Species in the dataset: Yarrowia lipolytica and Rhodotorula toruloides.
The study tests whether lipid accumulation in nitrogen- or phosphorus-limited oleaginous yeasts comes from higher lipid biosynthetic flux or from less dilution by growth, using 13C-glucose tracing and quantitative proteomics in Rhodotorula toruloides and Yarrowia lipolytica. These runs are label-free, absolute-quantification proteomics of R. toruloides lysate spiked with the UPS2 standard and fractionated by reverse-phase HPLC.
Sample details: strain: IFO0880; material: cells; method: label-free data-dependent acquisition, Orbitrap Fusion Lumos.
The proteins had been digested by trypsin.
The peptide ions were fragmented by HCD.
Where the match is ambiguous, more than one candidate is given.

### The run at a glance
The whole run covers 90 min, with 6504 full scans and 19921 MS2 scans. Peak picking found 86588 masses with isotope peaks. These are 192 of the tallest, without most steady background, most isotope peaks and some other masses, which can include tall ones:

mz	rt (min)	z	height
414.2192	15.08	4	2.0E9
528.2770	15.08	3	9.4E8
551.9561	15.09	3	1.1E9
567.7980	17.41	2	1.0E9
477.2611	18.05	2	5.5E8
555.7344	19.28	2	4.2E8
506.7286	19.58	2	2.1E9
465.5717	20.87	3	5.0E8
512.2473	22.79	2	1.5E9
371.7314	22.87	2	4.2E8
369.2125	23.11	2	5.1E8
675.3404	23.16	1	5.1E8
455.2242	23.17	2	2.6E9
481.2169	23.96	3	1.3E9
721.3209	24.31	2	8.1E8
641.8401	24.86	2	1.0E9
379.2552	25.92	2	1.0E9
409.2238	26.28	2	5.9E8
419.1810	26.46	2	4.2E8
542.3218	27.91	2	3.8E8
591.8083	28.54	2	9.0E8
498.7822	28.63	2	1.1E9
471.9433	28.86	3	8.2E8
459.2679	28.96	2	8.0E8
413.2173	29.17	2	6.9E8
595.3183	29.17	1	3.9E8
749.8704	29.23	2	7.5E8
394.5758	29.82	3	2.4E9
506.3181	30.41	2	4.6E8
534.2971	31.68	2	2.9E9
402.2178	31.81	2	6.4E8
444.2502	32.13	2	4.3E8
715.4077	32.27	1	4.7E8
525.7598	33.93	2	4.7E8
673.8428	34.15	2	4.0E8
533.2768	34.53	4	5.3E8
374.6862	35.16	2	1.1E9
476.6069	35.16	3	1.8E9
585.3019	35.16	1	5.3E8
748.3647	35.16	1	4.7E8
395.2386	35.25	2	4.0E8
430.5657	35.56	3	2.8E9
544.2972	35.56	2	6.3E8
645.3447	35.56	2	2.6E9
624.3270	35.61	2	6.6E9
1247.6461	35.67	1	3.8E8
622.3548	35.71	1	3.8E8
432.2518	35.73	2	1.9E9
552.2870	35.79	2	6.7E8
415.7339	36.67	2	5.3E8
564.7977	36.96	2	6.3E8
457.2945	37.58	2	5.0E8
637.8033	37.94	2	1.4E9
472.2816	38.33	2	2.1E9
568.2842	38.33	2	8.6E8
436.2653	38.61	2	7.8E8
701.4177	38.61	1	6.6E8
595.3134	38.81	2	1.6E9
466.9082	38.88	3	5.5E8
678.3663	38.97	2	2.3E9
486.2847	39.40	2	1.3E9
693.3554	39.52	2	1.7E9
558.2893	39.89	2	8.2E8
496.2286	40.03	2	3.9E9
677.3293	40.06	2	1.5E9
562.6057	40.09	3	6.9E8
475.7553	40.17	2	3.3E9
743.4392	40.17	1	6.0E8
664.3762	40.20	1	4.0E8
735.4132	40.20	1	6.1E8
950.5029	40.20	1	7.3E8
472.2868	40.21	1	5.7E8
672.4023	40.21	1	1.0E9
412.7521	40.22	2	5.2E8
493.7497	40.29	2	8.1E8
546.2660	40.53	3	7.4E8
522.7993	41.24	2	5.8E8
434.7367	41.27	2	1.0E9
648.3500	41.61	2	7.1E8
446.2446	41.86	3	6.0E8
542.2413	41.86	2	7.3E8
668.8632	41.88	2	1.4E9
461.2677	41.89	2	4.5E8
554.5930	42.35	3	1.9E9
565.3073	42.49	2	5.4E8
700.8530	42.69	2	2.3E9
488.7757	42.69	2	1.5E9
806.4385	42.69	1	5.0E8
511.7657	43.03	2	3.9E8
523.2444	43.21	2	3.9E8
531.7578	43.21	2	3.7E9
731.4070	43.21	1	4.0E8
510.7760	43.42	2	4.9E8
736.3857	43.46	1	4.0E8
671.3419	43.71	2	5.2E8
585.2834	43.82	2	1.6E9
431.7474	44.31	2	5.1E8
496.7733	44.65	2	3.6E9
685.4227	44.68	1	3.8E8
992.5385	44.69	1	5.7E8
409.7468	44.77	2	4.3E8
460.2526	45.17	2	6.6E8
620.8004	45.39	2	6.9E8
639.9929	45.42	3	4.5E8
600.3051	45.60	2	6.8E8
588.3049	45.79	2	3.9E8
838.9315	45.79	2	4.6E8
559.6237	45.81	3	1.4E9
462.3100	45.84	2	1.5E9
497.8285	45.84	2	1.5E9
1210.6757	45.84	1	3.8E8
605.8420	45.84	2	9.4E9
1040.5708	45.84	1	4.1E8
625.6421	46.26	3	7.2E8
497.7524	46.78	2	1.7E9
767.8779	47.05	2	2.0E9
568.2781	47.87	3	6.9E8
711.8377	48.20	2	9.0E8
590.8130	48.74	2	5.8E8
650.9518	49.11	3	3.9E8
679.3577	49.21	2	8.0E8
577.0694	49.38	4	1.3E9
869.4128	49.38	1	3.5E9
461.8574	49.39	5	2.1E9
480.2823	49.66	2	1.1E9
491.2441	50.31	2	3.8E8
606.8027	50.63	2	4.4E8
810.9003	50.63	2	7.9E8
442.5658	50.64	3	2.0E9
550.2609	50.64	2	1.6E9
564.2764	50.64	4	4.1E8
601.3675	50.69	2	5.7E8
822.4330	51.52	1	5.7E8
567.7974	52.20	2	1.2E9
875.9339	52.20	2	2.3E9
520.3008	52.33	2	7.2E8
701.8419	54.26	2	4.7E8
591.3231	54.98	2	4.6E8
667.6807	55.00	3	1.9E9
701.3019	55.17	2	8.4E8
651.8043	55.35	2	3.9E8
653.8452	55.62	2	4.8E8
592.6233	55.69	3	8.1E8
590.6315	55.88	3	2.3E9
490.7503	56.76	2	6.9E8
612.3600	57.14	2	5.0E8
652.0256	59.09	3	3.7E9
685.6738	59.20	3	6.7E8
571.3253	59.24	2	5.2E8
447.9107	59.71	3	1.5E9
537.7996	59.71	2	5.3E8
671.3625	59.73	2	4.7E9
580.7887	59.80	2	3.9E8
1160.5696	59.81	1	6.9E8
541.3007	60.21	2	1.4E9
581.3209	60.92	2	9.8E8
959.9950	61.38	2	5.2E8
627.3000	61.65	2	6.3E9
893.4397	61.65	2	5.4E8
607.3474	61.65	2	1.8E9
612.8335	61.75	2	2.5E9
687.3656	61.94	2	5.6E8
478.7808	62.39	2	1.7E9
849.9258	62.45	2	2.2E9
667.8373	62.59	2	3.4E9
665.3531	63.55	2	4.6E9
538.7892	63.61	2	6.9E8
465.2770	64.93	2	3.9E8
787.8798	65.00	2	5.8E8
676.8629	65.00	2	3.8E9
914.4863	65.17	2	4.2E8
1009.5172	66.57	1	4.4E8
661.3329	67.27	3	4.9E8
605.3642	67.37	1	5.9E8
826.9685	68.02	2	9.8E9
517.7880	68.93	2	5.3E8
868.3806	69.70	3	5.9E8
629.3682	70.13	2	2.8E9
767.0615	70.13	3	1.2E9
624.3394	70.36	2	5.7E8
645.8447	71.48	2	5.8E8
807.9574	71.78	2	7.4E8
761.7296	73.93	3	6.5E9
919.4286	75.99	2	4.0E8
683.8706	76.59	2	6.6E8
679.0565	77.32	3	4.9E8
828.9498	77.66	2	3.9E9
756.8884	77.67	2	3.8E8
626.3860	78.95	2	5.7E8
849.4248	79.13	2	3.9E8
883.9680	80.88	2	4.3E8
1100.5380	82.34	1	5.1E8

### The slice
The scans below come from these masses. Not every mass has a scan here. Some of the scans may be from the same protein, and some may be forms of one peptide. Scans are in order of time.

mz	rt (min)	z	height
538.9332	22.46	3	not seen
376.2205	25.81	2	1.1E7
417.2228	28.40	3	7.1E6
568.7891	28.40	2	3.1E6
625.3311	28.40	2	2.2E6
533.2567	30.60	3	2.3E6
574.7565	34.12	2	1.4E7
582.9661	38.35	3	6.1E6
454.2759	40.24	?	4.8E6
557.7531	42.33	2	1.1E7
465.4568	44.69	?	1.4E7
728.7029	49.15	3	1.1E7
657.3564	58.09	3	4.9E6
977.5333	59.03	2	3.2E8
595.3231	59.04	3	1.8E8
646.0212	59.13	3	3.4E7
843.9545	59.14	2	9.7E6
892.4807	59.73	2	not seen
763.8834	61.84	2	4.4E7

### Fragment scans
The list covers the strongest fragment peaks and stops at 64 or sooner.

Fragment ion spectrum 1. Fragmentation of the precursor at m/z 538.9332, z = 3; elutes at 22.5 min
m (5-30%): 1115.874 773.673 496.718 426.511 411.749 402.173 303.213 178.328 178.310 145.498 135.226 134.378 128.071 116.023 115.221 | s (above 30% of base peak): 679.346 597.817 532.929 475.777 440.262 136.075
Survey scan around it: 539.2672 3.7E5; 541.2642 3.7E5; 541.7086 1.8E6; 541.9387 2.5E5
Candidate peptides:
- QEYDEAGPSVVHRK | 0.90
Peak assignments:
precursor-18^3 532.929
y11^2 597.817
y12^2 679.346
y8^2 440.262
y9^2 475.777
imm. Y 136.075
y7^2 411.749
y2 303.213

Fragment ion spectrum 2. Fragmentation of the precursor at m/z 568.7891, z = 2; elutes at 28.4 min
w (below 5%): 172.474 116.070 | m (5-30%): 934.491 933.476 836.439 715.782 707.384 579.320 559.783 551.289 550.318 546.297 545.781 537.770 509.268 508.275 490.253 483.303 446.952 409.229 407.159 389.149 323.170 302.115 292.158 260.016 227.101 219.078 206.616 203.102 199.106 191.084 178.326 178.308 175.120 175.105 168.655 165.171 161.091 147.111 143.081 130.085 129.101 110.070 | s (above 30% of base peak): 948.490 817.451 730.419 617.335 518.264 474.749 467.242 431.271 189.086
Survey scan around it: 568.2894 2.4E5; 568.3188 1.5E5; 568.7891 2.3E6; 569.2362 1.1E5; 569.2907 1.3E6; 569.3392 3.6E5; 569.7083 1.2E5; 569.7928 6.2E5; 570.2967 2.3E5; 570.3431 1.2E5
Candidate peptides:
- TSMSIADQRK | 0.99
Peak assignments:
y5 617.335
y7 817.451
y8^2 474.749
y3 431.271
y8 948.490
y6 730.419
y9^2 518.264
b2 189.086
y7^2 409.229
y4 546.297
b4-18 389.149
a2 161.091
b3-18 302.115
precursor-18^2 559.783
b4 407.159
y1-18 129.101
int. SM-28 191.084
int. SM 219.078
y1-17 130.085
y1 147.111

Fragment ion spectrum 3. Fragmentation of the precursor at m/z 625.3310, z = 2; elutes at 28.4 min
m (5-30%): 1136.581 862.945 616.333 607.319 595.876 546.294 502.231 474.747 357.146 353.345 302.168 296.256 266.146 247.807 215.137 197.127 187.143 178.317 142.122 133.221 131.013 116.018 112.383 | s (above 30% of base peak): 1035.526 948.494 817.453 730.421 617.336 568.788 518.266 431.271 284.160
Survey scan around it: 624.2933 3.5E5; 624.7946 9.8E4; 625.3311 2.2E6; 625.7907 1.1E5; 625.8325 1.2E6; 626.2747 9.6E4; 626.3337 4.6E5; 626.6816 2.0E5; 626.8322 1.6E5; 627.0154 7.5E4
Relative to scan 2, the neutral mass is about 113.08 Da heavier. The two peak together, so the shorter may have broken off the longer in the ion source. Recurring here: that scan's y3, y4, y5, y6, y7, y8, y8^2 and y9^2. Shifted by that mass: scan 2's b2 to 302.168 (b3 here).
Candidate peptides:
- ITSMSIADQRK | 0.99
Peak assignments:
y9 1035.526
y7 817.453
y10^2 568.788
y9^2 518.266
y5 617.336
y3 431.271
y8 948.494
y6 730.421
b3-18 284.160
b2 215.137
y8^2 474.747
y10 1136.581
a2 187.143
precursor-18^2 616.333
b2-18 197.127
b5-18 502.231
y4 546.294
b3 302.168

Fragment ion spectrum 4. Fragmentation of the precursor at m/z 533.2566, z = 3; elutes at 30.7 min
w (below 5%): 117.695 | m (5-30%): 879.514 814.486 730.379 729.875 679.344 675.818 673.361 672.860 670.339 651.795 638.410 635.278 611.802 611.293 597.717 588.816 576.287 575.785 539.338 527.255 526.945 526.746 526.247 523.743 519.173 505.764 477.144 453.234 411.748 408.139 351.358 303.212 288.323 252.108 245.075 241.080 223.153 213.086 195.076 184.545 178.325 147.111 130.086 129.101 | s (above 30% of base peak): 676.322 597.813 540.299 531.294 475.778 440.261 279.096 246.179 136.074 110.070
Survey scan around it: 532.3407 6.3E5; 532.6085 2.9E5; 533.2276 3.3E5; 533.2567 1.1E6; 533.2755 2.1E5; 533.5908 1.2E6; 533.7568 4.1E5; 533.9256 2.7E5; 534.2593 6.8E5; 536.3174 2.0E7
Against scan 1, the neutral mass is about 17.03 Da lighter. Shared peaks include that scan's y2, y7^2, y8^2, y9^2, y11^2 and y12^2.
Candidate peptides:
- [-17.0265]-QEYDEAGPSVVHRK | 0.99
Peak assignments:
y9^2 475.778
y11^2 597.813
y8^2 440.261
imm. Y 136.074
y10^2 540.299
y10-18^2 531.294
imm. H 110.070
int. YD 279.096
y7^2 411.748
y12^2 679.344
y12^3 453.234
y1 147.111
y4 539.338
y1-18 129.101
int. DE 245.075
y8 879.514
y11-18^2 588.816
int. EYD 408.139
b4 519.173
y12-18^2 670.339
precursor-18^3 527.255
y1-17 130.086
a2 213.086
y5 638.410
y2 303.212
b2 241.080

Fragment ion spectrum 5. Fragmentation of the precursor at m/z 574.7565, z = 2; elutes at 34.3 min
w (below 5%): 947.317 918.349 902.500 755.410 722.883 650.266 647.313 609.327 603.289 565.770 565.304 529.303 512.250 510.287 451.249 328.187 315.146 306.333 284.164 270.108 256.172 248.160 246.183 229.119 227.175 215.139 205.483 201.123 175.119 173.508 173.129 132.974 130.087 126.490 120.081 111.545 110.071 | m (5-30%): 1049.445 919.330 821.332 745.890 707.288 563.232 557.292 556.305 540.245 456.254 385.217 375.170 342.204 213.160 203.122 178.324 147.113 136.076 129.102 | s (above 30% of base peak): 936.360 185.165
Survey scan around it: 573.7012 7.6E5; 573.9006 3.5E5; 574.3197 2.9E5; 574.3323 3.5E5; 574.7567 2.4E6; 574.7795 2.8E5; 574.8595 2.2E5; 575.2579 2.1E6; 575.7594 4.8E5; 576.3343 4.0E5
Candidate peptides:
- VIDNGSGMC[+125.0477]K | 0.99
Peak assignments:
y8 936.360
a2 185.165
y7 821.332
y9 1049.445
b2 213.160
y6 707.288
y1 147.113
y1-18 129.102
y2 375.170
y8-17 919.330
y4 563.232
y8-18 918.349
int. ID-28 201.123
b3 328.187
int. ID 229.119
y1-17 130.087
y5 650.266

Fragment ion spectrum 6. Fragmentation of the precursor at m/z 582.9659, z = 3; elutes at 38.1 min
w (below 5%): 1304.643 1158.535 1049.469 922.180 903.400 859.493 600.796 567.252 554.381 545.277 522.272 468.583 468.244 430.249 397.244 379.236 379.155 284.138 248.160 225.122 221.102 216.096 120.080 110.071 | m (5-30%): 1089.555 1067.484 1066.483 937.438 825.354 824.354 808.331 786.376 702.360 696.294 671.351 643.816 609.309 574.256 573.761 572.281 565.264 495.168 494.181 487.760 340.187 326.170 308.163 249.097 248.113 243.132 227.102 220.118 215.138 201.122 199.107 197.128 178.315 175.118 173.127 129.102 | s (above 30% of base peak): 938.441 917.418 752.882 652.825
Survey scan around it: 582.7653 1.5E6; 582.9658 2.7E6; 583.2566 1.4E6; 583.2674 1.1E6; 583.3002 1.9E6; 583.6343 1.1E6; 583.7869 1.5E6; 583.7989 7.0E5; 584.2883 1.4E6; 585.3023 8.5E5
Candidate peptides:
- EITVSQDDGIREGVTK | 0.99
Peak assignments:
y12^2 652.825
y14^2 752.882
a2 215.138
y13^2 702.360
y11^2 609.309
b3-18 326.170
y10 1089.555
y1-18 129.102
y9^2 487.760
b2 243.132
y12-18^2 643.816
y10^2 545.277
y8 859.493
y12 1304.643
y2 248.160
b2-18 225.122
y8^2 430.249
y11-17^2 600.796

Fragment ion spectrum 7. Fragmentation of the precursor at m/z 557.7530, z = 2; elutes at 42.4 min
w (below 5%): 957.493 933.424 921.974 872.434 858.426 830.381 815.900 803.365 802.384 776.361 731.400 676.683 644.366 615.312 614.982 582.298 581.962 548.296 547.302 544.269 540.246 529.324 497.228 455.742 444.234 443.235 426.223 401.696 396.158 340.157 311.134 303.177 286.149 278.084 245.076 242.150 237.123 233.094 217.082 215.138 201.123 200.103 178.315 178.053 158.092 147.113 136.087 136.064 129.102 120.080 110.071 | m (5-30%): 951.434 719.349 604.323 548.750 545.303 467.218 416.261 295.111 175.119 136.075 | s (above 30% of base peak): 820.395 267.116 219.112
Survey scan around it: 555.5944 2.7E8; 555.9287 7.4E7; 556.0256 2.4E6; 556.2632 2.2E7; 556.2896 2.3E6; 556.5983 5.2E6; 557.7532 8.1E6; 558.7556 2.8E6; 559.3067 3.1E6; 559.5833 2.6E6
Candidate peptides:
- YMTDGMLQR | 0.99
Peak assignments:
y7 820.395
a2 267.116
imm. Y 136.075
y5 604.323
y6 719.349
y8 951.434
b2 295.111
precursor-18^2 548.750
y3 416.261
y1 175.119
y8-18^2 467.218
y2 303.177
y7-18 802.384
y8-18 933.424
y4 547.302
y7-18^2 401.696
b3 396.158
y2-17 286.149
int. LQ 242.150
int. TD 217.082
int. MT 233.094
y1-17 158.092
y7-17 803.365

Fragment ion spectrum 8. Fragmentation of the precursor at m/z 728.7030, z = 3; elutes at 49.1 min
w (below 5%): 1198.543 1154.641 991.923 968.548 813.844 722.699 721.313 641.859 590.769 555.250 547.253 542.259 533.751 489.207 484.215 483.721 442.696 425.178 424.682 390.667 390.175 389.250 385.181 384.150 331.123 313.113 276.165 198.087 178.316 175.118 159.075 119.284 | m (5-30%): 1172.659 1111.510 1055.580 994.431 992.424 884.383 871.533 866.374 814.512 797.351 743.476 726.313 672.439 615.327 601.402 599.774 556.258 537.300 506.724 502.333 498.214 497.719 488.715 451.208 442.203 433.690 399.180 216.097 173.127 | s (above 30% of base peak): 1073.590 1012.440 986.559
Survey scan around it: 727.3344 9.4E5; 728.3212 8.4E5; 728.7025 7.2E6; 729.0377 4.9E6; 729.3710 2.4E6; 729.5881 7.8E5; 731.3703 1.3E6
Candidate peptides:
- TGSTHAGNASQVSDGAAAVLLTR | 0.99
Peak assignments:
y11 1073.590
y10 986.559
b11 1012.440
y7 743.476
b11-18^2 497.719
y6 672.439
y9 871.533
b11^2 506.724
y12 1172.659
b12 1111.510
b9 797.351
b10-18 866.374
y8 814.512
b10 884.383
b11-18 994.431
y5 601.402
y4 502.333
y11-18 1055.580
b12^2 556.258
b10-18^2 433.690
y11^2 537.300
b8 726.313
b9^2 399.180
b11-17^2 498.214
b13^2 599.774
int. SQ 216.097
y3 389.250
b10^2 442.696
b6 555.250
b5 484.215
b9-18^2 390.175
y2 276.165
b9-17^2 390.667
b16^2 721.313
b12-18^2 547.253
b13-18^2 590.769
y13-18^2 641.859
y1 175.118
int. SQ-18 198.087
precursor-18^3 722.699
y10-18 968.548
b13 1198.543
b2 159.075
y12-18 1154.641
int. SDGA 331.123

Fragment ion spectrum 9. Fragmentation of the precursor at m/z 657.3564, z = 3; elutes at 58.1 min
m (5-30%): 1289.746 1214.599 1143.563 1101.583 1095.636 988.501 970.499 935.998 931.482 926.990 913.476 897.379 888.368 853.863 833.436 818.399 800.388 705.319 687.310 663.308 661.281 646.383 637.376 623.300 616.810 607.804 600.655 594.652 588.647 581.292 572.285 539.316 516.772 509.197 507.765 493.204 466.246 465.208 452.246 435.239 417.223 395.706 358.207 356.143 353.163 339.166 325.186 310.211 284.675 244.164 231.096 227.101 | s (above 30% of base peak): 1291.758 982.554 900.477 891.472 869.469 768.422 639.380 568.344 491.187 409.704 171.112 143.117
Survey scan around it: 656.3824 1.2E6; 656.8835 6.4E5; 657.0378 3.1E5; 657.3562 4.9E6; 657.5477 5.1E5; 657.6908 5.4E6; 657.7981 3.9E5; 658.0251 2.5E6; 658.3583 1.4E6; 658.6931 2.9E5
Candidate peptides:
- VAPEEH[+15.9949]PVLLTEAPINPK | 0.35
- VAPEEH[+15.9949]PVLLTEAPLNPK | 0.35
- VAP[+15.9949]EEHPVLLTEAPINPK | 0.05
- anything else | 0.25
Peak assignments, assuming the first:
y5 568.344
y8 869.469
y16^2 900.477
y12 1291.758
y6 639.380
y16-18^2 891.472
a2 143.117
b2 171.112
y7 768.422
y9 982.554
y2 244.164
y10 1095.636
y16^3 600.655
y5^2 284.675
int. PIN 325.186
int. PEE 356.143
int. PEEH[+15.9949]PV 705.319
int. TE 231.096
int. PE 227.101
y17^2 935.998
y8^2 435.239
y12^2 646.383
y3 358.207
int. PEEH[+15.9949] 509.197
y12-18^2 637.376
int. PVL 310.211
b9 988.501
y17-18^2 926.990
b10 1101.583
b9-18 970.499
y10-18^2 539.316

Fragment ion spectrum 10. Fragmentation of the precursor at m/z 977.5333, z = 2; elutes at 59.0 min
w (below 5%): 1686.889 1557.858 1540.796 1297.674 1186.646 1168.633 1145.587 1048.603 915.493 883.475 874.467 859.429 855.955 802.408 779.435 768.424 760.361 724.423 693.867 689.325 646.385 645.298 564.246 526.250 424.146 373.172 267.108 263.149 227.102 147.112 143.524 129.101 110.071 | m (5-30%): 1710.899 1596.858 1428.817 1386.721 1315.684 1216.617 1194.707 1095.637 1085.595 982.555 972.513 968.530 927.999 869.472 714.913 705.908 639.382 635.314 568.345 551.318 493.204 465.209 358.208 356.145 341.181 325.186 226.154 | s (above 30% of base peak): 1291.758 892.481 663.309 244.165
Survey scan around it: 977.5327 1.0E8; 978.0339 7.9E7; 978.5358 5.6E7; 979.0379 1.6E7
Candidate peptides:
- VAPEEHPVLLTEAPLNPK | 0.75
- VAPEEHPVLLTEAPINPK | 0.25
Peak assignments, assuming the first:
y16^2 892.481
y12 1291.758
b6 663.309
y2 244.165
b13 1386.721
y5 568.345
b16 1710.899
a6 635.314
int. PEEH 493.204
y13^2 714.913
y17^2 927.999
y13 1428.817
y6 639.382
y8 869.472
int. PEE 356.145
b12 1315.684
b10 1085.595
y9 982.555
y10 1095.637
y3 358.208
b9 972.513
int. PLN 325.186
precursor-18^2 968.530
y13-18^2 705.908
b15 1596.858
y3-17 341.181
y5-17 551.318
y11 1194.707
y2-18 226.154
b8 859.429
y14^2 779.435
b5 526.250
int. PE 227.102
int. EH 267.108
y7 768.424
imm. H 110.071
y1 147.112
y16-18^2 883.475
b11 1186.646
b13^2 693.867
b7 760.361
int. PEEHPV 689.325
y1-18 129.101
y14 1557.858
b12-18 1297.674
y12^2 646.385
b16^2 855.955
b6-18 645.298
y15 1686.889
b11-18 1168.633

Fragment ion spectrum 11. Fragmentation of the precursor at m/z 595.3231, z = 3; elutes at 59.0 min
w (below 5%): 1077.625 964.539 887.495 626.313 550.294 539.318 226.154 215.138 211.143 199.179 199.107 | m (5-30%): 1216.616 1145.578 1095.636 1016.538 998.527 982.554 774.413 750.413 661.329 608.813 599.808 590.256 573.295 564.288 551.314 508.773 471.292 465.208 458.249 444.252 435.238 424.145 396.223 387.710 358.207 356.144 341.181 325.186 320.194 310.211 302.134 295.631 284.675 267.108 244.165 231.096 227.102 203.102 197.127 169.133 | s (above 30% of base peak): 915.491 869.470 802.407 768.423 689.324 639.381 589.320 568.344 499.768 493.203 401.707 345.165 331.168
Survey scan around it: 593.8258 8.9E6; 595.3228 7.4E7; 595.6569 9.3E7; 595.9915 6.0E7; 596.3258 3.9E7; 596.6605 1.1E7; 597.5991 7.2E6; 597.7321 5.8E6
Candidate peptides:
- PEEHPVLLTEAPINPK | 0.50
- PEEHPVLLTEAPLNPK | 0.50
Peak assignments, assuming the first:
y5 568.344
b7^2 401.707
y8 869.470
y6 639.381
b7 802.407
b6^2 345.165
y7 768.423
b4 493.203
b6 689.324
b9-18^2 499.768
b8 915.491
precursor-18^3 589.320
y9 982.554
y5^2 284.675
int. PIN 325.186
y2 244.165
y10 1095.636
b8^2 458.249
b10-18^2 564.288
int. TE 231.096
b10^2 573.295
y3 358.207
b9-18 998.527
b9^2 508.773
int. PVL 310.211
b10 1145.578
a4 465.208
b9 1016.538
b11 1216.616
int. TE-28 203.102
int. PV 197.127
a7 774.413
int. TEA 302.134
int. PV-28 169.133
y8^2 435.238
b11^2 608.813
a6 661.329
int. APIN 396.223
b5 590.256
b11-18^2 599.808
b2 227.102
y7-18 750.413
y4 471.292
b3 356.144
b5^2 295.631
int. EH 267.108
y3-17 341.181
y5-17 551.314
y6^2 320.194
a8 887.495
a2 199.107
y10-18^2 539.318
int. LT 215.138
int. PI 211.143
y10-18 1077.625
y2-18 226.154
y9-18 964.539

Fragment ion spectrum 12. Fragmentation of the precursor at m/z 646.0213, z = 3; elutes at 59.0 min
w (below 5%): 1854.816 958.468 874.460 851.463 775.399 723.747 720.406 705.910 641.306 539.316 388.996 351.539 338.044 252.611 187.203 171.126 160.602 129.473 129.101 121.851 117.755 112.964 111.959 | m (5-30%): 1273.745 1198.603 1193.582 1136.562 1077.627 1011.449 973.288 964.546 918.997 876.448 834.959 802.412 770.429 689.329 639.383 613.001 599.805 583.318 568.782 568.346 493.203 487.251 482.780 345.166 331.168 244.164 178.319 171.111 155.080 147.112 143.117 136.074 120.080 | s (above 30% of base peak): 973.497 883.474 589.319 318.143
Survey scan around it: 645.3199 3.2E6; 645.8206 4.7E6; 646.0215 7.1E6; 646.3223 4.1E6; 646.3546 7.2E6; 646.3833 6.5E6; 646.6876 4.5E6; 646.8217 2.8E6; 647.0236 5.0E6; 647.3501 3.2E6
Candidate peptides:
- VAPEEHPVLLT[-18.0106]EAPINPK | 0.35
- VAPEEHPVLLT[-18.0106]EAPLNPK | 0.35
- VAPEEHPVLLTE[-18.0106]APINPK | 0.20
Peak assignments, assuming the first:
y16^3 589.319
y16^2 883.474
a2 143.117
y5 568.346
y12 1273.745
b2 171.111
y2 244.164
y17^2 918.997
y17^3 613.001
y9 964.546
y15^2 834.959
int. PEEH 493.203
y10 1077.627
y9^2 482.780
y1 147.112
y14^2 770.429
y6 639.383
int. PEEHPV 689.329
y10^2 539.316
y8 851.463
y13^2 705.910
y16-18^2 874.460
y1-18 129.101

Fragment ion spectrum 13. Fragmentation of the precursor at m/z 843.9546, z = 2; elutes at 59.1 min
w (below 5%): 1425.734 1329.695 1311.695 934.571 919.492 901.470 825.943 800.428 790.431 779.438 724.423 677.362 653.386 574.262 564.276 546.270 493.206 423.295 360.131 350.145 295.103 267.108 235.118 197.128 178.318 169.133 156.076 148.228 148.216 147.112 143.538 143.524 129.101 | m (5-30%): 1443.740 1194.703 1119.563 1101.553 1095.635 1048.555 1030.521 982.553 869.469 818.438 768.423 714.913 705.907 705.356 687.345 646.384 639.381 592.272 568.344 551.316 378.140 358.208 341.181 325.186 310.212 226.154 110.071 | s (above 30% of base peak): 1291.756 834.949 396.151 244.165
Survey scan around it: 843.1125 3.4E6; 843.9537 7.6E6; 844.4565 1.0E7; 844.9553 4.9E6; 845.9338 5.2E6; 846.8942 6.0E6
Candidate peptides:
- EEHPVLLTEAPINPK | 0.50
- EEHPVLLTEAPLNPK | 0.50
Peak assignments, assuming the first:
y12 1291.756
b3 396.151
precursor-18^2 834.949
y2 244.165
b3-18 378.140
y13^2 714.913
imm. H 110.071
y5 568.344
y9 982.553
y8 869.469
y10 1095.635
y13-18^2 705.907
b10 1119.563
b13 1443.740
y6 639.381
b7 818.438
b6 705.356
b5 592.272
y11 1194.703
y12^2 646.384
int. PIN 325.186
y3 358.208
b10-18 1101.553
y7 768.423
b6-18 687.345
y3-17 341.181
y5-17 551.316
b9-18 1030.521
y2-18 226.154
int. PVL 310.212
b5-18 574.262
b7-18 800.428
b13-18 1425.734
b12 1329.695
int. PV 197.128
b8-18 901.470
y1-18 129.101
int. PV-28 169.133
int. EH 267.108
b8 919.492
y1 147.112
b4 493.206
int. HP 235.118
a6 677.362
y14^2 779.438
int. PVLL 423.295
b12-18 1311.695
int. PVLLTE 653.386
a5 564.276

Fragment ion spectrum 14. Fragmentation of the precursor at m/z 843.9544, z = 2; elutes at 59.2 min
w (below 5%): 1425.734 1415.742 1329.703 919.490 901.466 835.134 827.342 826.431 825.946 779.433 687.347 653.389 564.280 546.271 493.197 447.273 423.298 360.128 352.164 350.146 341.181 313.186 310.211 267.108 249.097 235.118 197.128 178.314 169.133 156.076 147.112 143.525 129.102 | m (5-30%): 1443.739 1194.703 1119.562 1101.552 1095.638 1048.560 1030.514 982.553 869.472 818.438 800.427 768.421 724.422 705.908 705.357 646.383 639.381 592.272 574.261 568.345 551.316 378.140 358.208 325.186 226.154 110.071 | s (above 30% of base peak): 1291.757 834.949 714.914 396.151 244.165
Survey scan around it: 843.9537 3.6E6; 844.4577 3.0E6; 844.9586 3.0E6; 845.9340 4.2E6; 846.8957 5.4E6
Candidate peptides:
- EEHPVLLTEAPINPK | 0.50
- EEHPVLLTEAPLNPK | 0.50
Peak assignments, assuming the first:
y12 1291.757
precursor-18^2 834.949
b3 396.151
y2 244.165
y13^2 714.914
y5 568.345
b3-18 378.140
imm. H 110.071
y9 982.553
y10 1095.638
b10 1119.562
y8 869.472
b13 1443.739
y13-18^2 705.908
y6 639.381
b6 705.357
b7 818.438
y12^2 646.383
y11 1194.703
b5 592.272
y3 358.208
y7 768.421
int. PIN 325.186
b10-18 1101.552
b9-18 1030.514
y5-17 551.316
b5-18 574.261
b7-18 800.427
y2-18 226.154
y3-17 341.181
b12 1329.703
int. PVL 310.211
int. PV 197.128
b6-18 687.347
int. HP 235.118
int. EH 267.108
b13-18 1425.734
y1 147.112
int. PVLL 423.298
y14^2 779.433
int. PV-28 169.133
b8 919.490
y1-18 129.102
a5 564.280
b4 493.197
a13 1415.742
int. EH-18 249.097
int. PVLLTE 653.389
int. HPVL 447.273

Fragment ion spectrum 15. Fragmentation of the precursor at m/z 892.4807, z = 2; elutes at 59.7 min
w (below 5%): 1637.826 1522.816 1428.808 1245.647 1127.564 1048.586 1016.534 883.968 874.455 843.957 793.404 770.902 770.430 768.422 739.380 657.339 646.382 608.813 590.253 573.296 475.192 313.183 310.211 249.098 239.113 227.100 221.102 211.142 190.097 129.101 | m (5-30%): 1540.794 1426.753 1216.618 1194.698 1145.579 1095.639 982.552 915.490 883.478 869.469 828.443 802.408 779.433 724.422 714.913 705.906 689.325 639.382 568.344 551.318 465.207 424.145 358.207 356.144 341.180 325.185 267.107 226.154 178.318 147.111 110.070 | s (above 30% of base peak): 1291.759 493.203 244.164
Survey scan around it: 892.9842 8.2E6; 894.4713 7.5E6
Candidate peptides:
- PEEHPVLLTEAPINPK | 0.50
- PEEHPVLLTEAPLNPK | 0.50
Peak assignments, assuming the first:
y12 1291.759
b4 493.203
y2 244.164
b11 1216.618
b14 1540.794
y5 568.344
a4 465.207
y9 982.552
y10 1095.639
b8 915.490
y13^2 714.913
y8 869.469
b10 1145.579
b7 802.408
y6 639.382
b3 356.144
int. EH 267.107
b6 689.325
y14^2 779.433
y3 358.207
int. PIN 325.185
y13-18^2 705.906
y11 1194.698
precursor-18^2 883.478
imm. H 110.070
b13 1426.753
y3-17 341.180
y2-18 226.154
y5-17 551.318
y1 147.111
b5 590.253
b11^2 608.813
b14^2 770.902
y1-18 129.101
b9 1016.534
b4-18 475.192
y7 768.422
b2 227.100
b10^2 573.296
precursor-17^2 883.968
y12^2 646.382
y15^2 843.957
y13 1428.808
y14-18^2 770.430
int. EH-18 249.098
b10-18 1127.564
int. EH-28 239.113
b12^2 657.339
int. PVL 310.211
int. PI 211.142

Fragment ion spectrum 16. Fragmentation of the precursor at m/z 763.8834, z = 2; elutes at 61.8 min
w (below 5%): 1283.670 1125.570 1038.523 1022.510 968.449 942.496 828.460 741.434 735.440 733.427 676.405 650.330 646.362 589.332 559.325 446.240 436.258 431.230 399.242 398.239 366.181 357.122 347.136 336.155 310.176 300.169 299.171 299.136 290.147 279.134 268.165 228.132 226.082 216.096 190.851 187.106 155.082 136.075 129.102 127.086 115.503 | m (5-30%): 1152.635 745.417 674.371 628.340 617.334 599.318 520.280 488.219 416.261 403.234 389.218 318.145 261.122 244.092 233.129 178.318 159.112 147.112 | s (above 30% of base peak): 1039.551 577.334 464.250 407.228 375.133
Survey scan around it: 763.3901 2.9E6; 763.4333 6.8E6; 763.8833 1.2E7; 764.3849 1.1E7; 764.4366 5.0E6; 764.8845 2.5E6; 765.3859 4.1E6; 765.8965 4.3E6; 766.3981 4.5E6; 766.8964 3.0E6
Candidate peptides:
- NEMLPNSIPDIQR | 0.99
Peak assignments:
y9 1039.551
b3 375.133
b2 244.092
y5 628.340
y10 1152.635
y9^2 520.280
y3 416.261
b4 488.219
y8 942.496
y7 828.460
y11 1283.670
a3 347.136
int. PNS 299.136
b2-18 226.082
a2 216.096
b3-18 357.122

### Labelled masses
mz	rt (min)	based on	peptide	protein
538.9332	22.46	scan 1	QEYDEAGPSVVHRK	ACT1
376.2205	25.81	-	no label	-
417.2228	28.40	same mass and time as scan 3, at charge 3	ITSMSIADQRK	RNA helicase (A0A0K3CM74)
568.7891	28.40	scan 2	TSMSIADQRK	RNA helicase (A0A0K3CM74)
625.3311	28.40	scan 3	ITSMSIADQRK	RNA helicase (A0A0K3CM74)
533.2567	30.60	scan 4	[-17.0265]-QEYDEAGPSVVHRK	ACT1
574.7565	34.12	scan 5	VIDNGSGMC[+125.0477]K	ACT1
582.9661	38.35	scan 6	EITVSQDDGIREGVTK	RHTO0S02e14972g1_1 (A0A061AK10)
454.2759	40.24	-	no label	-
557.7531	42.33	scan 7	YMTDGMLQR	RNA helicase (A0A0K3CM74)
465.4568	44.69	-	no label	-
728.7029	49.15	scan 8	TGSTHAGNASQVSDGAAAVLLTR	RHTO0S02e14972g1_1 (A0A061AK10)
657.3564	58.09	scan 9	VAPEEH[+15.9949]PVLLTEAPINPK (only a guess)	ACT1, if the peptide is right
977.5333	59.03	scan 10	VAPEEHPVLLTEAPLNPK (I or L uncertain)	ACT1
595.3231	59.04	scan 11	PEEHPVLLTEAPINPK (I or L uncertain)	ACT1
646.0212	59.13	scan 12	VAPEEHPVLLT[-18.0106]EAPINPK (site uncertain)	ACT1
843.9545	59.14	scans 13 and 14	EEHPVLLTEAPINPK (I or L uncertain)	ACT1
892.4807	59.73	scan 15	PEEHPVLLTEAPINPK (I or L uncertain)	ACT1
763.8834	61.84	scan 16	NEMLPNSIPDIQR	RNA helicase (A0A0K3CM74)

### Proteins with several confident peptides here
- Scans 1, 4, 5, 10, 11, 12, 13, 14 and 15: 6 peptides of Actin (ACT1, A0A061B6H5). These scans cover residues 9-18, 96-113 and 360-373 of its 375 residues. Scan 9 may belong here too.
- Scans 2, 3, 7 and 16: 4 peptides of RNA helicase (FGENESH: predicted gene_10.263, A0A0K3CM74). These scans cover residues 557-567, 664-672 and 914-926 of its 1272 residues.
- Scans 6 and 8: 2 peptides of RHTO0S02e14972g1_1 (RHTO0S_02e14972g, A0A061AK10). These scans cover residues 239-254 and 267-289 of its 422 residues.